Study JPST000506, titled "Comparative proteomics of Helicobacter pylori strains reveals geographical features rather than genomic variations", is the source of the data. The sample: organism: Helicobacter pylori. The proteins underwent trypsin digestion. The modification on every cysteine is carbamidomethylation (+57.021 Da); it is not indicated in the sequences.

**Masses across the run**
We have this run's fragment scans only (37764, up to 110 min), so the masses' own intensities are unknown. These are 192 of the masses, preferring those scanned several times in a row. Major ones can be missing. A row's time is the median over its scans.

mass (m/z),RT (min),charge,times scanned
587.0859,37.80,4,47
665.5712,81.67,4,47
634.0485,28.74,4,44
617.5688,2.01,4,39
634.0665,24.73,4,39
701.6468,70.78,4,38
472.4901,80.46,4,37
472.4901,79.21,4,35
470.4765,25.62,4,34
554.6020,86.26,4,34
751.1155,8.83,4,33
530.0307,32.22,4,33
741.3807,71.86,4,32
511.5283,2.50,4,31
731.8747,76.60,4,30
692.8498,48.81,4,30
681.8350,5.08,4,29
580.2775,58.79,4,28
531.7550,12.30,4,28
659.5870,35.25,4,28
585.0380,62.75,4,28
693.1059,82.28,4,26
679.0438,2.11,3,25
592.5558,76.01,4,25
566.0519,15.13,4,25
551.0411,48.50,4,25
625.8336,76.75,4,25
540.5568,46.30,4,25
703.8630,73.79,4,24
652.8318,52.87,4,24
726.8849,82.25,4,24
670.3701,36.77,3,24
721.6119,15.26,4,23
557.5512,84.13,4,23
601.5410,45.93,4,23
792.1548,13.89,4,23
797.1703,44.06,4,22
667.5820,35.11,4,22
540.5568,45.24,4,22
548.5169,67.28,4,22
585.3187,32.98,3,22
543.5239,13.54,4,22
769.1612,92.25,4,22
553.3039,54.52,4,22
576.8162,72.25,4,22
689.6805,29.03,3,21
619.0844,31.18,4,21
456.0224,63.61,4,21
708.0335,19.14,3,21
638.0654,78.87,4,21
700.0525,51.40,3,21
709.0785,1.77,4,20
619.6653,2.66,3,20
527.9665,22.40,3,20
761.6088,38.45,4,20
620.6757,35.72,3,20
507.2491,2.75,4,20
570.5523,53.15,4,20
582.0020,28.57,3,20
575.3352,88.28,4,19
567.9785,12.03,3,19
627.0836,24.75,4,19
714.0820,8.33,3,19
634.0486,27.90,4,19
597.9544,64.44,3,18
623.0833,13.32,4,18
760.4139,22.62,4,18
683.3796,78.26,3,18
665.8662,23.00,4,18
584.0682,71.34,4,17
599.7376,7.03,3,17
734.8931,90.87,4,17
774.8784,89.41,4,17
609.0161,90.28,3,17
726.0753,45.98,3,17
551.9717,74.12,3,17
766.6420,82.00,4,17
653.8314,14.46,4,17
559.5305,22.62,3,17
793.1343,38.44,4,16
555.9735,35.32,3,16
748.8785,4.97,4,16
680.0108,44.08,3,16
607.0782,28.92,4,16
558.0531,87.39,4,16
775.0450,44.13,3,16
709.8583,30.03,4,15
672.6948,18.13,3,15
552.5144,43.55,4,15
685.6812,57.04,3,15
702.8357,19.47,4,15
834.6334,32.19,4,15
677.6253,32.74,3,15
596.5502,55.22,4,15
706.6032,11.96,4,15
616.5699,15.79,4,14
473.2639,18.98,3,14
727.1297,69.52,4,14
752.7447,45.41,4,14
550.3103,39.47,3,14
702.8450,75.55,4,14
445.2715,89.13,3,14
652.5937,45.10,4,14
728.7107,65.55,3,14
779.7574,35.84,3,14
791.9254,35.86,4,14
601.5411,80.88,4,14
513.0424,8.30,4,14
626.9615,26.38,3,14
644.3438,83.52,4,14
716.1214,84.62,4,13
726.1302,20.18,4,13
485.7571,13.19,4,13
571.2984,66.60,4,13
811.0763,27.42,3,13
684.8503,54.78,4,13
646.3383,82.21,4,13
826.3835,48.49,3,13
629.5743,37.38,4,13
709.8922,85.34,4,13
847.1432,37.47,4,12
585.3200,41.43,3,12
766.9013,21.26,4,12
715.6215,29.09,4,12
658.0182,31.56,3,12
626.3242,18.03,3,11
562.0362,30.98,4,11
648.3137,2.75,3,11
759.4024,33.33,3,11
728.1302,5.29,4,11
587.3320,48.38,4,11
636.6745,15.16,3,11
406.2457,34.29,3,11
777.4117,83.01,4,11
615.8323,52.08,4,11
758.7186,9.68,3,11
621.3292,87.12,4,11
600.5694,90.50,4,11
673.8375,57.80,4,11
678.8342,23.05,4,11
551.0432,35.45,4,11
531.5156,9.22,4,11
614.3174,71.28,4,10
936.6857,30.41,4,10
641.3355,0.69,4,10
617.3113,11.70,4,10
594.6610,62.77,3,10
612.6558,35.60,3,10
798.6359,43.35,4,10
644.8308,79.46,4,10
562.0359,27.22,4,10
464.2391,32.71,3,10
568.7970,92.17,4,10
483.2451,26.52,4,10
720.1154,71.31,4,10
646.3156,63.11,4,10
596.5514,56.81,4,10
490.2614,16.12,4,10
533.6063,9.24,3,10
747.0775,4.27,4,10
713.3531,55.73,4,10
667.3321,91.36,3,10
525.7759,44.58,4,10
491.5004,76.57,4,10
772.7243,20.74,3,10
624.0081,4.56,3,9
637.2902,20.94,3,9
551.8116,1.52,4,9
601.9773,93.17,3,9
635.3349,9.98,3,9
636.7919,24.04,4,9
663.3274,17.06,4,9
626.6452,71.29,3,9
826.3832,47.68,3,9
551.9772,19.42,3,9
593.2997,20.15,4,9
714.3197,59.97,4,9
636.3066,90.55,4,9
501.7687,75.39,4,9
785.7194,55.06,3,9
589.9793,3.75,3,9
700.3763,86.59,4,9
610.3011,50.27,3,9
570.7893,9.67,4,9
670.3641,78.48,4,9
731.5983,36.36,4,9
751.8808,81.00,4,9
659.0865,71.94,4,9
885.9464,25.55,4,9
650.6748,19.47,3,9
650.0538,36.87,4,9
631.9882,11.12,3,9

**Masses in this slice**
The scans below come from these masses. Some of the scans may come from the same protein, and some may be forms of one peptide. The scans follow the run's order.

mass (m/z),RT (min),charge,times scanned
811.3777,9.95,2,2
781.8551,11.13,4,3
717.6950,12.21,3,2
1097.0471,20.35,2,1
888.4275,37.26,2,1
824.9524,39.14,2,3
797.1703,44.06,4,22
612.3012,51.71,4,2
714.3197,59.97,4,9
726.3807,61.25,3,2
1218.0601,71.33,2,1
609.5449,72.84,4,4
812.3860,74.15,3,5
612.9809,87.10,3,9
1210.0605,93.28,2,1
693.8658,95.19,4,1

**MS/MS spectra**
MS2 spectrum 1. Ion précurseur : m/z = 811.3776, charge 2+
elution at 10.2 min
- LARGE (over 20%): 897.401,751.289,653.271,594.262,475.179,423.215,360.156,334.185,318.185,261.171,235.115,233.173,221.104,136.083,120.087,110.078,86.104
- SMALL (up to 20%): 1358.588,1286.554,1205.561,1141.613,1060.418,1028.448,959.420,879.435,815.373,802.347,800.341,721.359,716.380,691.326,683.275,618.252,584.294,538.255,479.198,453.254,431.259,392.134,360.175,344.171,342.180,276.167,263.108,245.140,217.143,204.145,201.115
Interpreted peaks: 318.185 [b3], 538.255 [y4], 653.271 [y5], 800.341 [y6], 897.401 [y7], 1028.448 [y8], 1286.554 [y10-H2O]
Candidate: FLGYLMPFDDFEK
Match probability: 0.99
Competing matches: n/a

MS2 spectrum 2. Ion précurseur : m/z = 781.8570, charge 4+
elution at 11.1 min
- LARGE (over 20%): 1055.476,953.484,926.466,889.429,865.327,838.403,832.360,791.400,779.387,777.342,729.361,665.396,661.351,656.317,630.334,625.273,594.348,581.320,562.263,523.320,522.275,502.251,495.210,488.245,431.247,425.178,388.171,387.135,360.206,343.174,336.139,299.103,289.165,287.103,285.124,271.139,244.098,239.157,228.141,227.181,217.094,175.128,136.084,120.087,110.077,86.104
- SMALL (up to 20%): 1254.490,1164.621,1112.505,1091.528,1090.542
Interpreted peaks: 287.103 [b3], 289.165 [y3], 343.174 [y4-NH3], 360.206 [y4], 388.171 [internal ACVG], 431.247 [y5], 630.334 [y8], 729.361 [y16 2+], 777.342 [p-H2O 4+], 889.429 [y10]
Candidate: DNGYIDGEFVLVESEHAAMSACVGAAAAGGR
Match probability: 0.60
Competing matches: n/a

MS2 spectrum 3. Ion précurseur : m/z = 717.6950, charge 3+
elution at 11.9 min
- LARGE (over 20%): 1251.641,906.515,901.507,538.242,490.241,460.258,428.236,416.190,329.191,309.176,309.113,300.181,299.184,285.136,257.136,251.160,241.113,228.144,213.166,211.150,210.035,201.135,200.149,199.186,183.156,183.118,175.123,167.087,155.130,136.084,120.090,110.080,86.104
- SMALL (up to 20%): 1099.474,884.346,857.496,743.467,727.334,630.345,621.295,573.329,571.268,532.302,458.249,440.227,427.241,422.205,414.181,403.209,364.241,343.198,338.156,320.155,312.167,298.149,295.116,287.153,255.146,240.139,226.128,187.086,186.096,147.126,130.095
Interpreted peaks: 175.123 [y1], 460.258 [y4], 906.515 [y8], 1251.641 [y11]
Candidate: NIAGFFHLETDYIGLGIDR
Match probability: 0.90
Competing matches: n/a

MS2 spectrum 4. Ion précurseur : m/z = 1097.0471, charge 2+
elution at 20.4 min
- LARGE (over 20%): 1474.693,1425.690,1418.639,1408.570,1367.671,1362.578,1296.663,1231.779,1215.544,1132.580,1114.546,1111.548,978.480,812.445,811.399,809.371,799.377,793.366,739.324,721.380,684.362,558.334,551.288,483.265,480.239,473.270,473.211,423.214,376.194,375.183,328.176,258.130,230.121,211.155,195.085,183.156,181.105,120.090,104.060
Interpreted peaks: 480.239 [y4], 551.288 [y5], 721.380 [y7], 1132.580 [y11]
Candidate: TQM(+15.99)PFLDLVPSNLGLAGFEK
Match probability: 0.60
Competing matches: n/a

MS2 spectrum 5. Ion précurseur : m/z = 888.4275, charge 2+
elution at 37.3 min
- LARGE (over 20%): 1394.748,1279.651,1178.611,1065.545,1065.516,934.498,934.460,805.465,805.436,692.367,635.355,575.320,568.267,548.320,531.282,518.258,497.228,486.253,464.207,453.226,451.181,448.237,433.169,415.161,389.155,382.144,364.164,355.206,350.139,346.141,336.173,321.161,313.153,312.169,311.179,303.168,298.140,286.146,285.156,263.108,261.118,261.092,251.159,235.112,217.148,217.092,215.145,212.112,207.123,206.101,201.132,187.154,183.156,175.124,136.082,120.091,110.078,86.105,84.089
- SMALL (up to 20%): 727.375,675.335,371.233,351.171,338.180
Interpreted peaks: 235.112 [b2], 321.161 [y2-NH3], 338.180 [y2], 364.164 [b3-H2O], 451.181 [internal SFDT], 531.282 [y4-NH3], 548.320 [y4], 635.355 [y5], 675.335 [y6-NH3], 692.367 [y6], 805.465 [y7], 934.498 [y8], 1065.545 [y9], 1178.611 [y10], 1279.651 [y11]
Candidate: FSFDTIMELGSPIYR
Match probability: 0.50
Competing matches: FSFDTIMELGSPLYR, 0.50

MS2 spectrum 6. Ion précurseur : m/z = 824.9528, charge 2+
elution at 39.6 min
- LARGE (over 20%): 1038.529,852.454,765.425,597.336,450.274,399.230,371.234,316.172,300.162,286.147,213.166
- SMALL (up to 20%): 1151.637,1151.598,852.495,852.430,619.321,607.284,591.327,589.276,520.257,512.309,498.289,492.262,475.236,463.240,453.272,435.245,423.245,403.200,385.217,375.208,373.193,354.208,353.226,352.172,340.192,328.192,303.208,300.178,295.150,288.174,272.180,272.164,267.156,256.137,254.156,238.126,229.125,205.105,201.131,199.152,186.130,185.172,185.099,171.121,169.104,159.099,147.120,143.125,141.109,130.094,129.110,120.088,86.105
Interpreted peaks: 303.208 [y3], 399.230 [b4], 450.274 [y4], 498.289 [b5], 520.257 [internal PAFFG], 597.336 [y5], 619.321 [internal PAFFGV], 765.425 [y7], 852.454 [y8], 1038.529 [y9], 1151.637 [y10]
Candidate: VADLVLWSPAFFGVK
Match probability: 0.90
Competing matches: n/a

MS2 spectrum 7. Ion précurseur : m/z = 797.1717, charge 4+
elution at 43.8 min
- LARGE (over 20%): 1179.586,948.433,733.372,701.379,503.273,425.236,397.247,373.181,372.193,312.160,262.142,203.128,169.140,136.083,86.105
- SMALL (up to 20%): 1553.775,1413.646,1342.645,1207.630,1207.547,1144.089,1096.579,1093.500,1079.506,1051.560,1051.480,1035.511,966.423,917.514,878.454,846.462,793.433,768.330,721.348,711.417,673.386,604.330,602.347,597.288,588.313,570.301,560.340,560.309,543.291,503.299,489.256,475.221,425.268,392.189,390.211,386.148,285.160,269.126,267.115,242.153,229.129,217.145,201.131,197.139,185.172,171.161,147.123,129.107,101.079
Interpreted peaks: 262.142 [y2], 372.193 [y3-H2O], 503.273 [y4], 602.347 [y5], 846.462 [y7], 917.514 [y8], 1144.089 [y20 2+]
Candidate: VVPVDIYLPGCAPRPETLQYALMVLQDK
Match probability: 0.60
Competing matches: n/a

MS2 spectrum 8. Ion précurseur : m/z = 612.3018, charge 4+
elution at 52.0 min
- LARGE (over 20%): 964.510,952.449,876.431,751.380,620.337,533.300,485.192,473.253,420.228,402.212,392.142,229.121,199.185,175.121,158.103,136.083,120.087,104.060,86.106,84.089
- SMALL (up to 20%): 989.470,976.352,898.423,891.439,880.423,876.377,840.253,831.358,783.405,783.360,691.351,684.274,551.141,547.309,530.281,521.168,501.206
Interpreted peaks: 175.121 [y1], 402.212 [y4-H2O], 420.228 [y4], 533.300 [y5], 620.337 [y6], 783.405 [y7], 880.423 [y8-H2O], 898.423 [y8], 952.449 [y17 2+], 989.470 [b9]
Candidate: ILVCGMSDILLSDMDYSLSSAR
Match probability: 0.90
Competing matches: n/a

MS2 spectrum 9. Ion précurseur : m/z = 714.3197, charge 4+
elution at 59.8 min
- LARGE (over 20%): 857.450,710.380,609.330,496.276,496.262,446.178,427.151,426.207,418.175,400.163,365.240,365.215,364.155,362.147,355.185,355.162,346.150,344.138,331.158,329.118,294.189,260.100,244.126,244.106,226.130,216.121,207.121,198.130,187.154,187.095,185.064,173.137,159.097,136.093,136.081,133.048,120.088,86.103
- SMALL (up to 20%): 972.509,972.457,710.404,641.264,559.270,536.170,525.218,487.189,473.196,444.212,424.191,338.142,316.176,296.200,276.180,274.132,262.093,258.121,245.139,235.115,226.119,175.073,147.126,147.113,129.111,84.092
Interpreted peaks: 147.113 [y1], 175.073 [a2], 365.215 [y3], 496.262 [y4], 559.270 [y9-H2O 2+], 609.330 [y5], 710.380 [y6], 857.450 [y7]
Candidate: DSGWISLCTCNPQEAYDFTLMAFK
Match probability: 0.60
Competing matches: n/a

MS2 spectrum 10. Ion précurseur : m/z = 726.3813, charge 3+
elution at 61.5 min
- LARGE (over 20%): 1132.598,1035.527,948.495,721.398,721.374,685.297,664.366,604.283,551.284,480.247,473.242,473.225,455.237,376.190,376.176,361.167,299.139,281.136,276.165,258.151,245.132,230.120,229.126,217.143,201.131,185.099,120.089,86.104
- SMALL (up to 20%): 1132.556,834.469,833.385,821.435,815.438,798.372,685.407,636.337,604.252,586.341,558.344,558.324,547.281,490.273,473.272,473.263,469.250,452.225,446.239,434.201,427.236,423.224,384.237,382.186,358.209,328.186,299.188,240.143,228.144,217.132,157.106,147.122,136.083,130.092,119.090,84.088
Interpreted peaks: 423.224 [y3], 480.247 [y4], 551.284 [y5], 664.366 [y6], 721.398 [y7], 833.385 [b7], 834.469 [y8], 1132.598 [y11]
Candidate: TQMPFLDLVPSNLGLAGFEK
Match probability: 0.90
Competing matches: n/a

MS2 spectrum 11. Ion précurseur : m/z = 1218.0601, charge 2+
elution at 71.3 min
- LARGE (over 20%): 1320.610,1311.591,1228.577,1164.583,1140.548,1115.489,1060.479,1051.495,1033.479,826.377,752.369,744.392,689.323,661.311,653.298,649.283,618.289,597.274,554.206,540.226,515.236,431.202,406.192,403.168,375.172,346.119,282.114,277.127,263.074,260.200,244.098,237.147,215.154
Interpreted peaks: 260.200 [y2], 263.074 [b2], 1115.489 [b9], 1228.577 [b10]
Candidate: DM(+15.99)TIVHLCEIFEEINEDALK
Match probability: 0.60
Competing matches: n/a

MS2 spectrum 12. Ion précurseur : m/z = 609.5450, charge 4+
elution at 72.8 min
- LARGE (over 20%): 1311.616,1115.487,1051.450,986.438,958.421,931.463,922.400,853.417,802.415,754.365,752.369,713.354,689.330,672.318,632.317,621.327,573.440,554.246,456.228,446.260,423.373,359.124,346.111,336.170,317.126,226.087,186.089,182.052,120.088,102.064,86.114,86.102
Interpreted peaks: 336.170 [y6-H2O 2+], 346.111 [b3-H2O], 446.260 [y4], 672.318 [y6-NH3], 689.330 [y6], 802.415 [y7], 853.417 [y14-NH3 2+], 922.400 [b15-NH3 2+], 931.463 [y8], 986.438 [b8], 1115.487 [b9]
Candidate: DM(+15.99)TIVHLCEIFEEINEDALK
Match probability: 0.90
Competing matches: n/a

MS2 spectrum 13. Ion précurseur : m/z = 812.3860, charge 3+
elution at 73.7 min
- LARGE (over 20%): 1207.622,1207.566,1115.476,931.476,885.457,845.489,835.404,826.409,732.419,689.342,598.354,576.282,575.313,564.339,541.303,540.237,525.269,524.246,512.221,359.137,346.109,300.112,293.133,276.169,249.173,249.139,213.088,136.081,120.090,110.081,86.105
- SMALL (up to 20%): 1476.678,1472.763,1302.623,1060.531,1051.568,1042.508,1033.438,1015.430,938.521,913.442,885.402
Same neutral mass as scan 12, at another charge. Shared peaks include that scan's b9, y6 and y8.
Interpreted peaks: 346.109 [b3-H2O], 575.313 [y5], 689.342 [y6], 826.409 [b7], 931.476 [y8], 1042.508 [y9-H2O], 1060.531 [y9], 1115.476 [b9], 1207.566 [y10]
Candidate: DM(+15.99)TIVHLCEIFEEINEDALK
Match probability: 0.90
Competing matches: n/a

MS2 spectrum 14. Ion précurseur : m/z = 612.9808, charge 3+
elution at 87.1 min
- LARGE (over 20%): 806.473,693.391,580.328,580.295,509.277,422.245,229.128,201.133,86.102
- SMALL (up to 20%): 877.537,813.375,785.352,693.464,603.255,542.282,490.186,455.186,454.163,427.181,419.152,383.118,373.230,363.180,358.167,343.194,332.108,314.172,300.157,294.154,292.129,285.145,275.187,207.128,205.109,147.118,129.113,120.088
Interpreted peaks: 292.129 [internal SFG], 300.157 [b3], 314.172 [internal IEA], 332.108 [internal TDD], 422.245 [y4], 509.277 [y5], 603.255 [b6], 693.391 [y7], 806.473 [y8], 813.375 [b8-H2O]
Candidate: DLASTDDIEALIASFGAK
Match probability: 0.90
Competing matches: n/a

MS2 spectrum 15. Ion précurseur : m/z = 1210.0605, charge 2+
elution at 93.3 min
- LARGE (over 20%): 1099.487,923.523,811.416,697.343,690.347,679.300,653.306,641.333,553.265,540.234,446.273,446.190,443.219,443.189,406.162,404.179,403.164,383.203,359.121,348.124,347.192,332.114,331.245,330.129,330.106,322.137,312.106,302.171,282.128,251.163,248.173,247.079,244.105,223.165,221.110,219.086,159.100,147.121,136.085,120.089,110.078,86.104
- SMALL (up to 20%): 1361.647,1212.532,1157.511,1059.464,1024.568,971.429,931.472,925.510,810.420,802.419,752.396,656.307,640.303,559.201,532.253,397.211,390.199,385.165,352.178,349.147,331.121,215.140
Interpreted peaks: 247.079 [b2], 330.106 [b3-H2O], 348.124 [b3], 443.189 [b4-H2O], 697.343 [b6], 802.419 [y7], 810.420 [b7], 931.472 [y8], 1099.487 [b9]
Candidate: DMTIVHLCEIFEEINEDALK
Match probability: 0.90
Competing matches: n/a

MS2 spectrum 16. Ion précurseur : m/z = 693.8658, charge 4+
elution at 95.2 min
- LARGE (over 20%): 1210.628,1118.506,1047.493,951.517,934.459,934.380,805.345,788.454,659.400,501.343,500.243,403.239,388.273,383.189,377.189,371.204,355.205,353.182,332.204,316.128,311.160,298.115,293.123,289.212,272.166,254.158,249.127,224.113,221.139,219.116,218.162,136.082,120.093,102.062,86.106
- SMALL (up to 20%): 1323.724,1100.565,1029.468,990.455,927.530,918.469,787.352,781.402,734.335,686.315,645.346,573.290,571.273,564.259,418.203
Interpreted peaks: 249.127 [b2], 272.166 [y3-NH3], 377.189 [b3], 501.343 [y5], 659.400 [y7], 734.335 [b6], 787.352 [b7-H2O], 788.454 [y8], 951.517 [y9], 1047.493 [b9], 1210.628 [y12], 1323.724 [y13]
Candidate: TFQLEDAEIAIFALGTTYESAIVAAK
Match probability: 0.90
Competing matches: n/a

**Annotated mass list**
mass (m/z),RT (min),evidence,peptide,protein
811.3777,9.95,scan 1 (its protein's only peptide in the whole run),FLGYLMPFDDFEK,YigZ family protein (A0A518YDA8) (rests on one peptide)
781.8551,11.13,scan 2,DNGYIDGEFVLVESEHAAMSACVGAAAAGGR (uncertain),"2-ketoisovalerate ferredoxin oxidoreductase (A0ABD4B5K0), if the peptide is right"
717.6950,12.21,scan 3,NIAGFFHLETDYIGLGIDR,coaX
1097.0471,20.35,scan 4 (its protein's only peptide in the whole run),TQM(+15.99)PFLDLVPSNLGLAGFEK (uncertain),"ParA family protein (A0A1Q2PBS4), if the peptide is right (rests on one peptide)"
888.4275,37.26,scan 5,FSFDTIMELGSPIYR (I or L uncertain),ABC transporter substrate-binding protein (A0AB37UZZ7)
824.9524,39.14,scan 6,VADLVLWSPAFFGVK,ureB
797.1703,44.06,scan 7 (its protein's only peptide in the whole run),VVPVDIYLPGCAPRPETLQYALMVLQDK (uncertain),"nuoB, if the peptide is right (rests on one peptide)"
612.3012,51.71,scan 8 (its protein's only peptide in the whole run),ILVCGMSDILLSDMDYSLSSAR,Uncharacterized protein (A0A1V3AXA3) (rests on one peptide)
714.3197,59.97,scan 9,DSGWISLCTCNPQEAYDFTLMAFK (uncertain),"2-ketoisovalerate ferredoxin oxidoreductase (A0ABD4B5K0), if the peptide is right"
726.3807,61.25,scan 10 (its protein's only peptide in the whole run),TQMPFLDLVPSNLGLAGFEK,ParA family protein (A0A1Q2PBS4) (rests on one peptide)
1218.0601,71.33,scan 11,DM(+15.99)TIVHLCEIFEEINEDALK (uncertain),"2-ketoisovalerate ferredoxin oxidoreductase (A0ABD4B5K0), if the peptide is right"
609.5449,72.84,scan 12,DM(+15.99)TIVHLCEIFEEINEDALK,2-ketoisovalerate ferredoxin oxidoreductase (A0ABD4B5K0)
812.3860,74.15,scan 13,DM(+15.99)TIVHLCEIFEEINEDALK,2-ketoisovalerate ferredoxin oxidoreductase (A0ABD4B5K0)
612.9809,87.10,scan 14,DLASTDDIEALIASFGAK,Chemotaxis protein (A0AAE7ASB1)
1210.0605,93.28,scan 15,DMTIVHLCEIFEEINEDALK,2-ketoisovalerate ferredoxin oxidoreductase (A0ABD4B5K0)
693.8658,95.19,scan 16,TFQLEDAEIAIFALGTTYESAIVAAK,2-ketoisovalerate ferredoxin oxidoreductase (A0ABD4B5K0)

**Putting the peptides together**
- Scans 12, 13, 15 and 16: 2 peptides of 2-ketoisovalerate ferredoxin oxidoreductase (AM496_05620, A0ABD4B5K0). These scans cover residues 262-287 and 367-386 of its 407 residues. Scans 2, 9 and 11 may belong here too.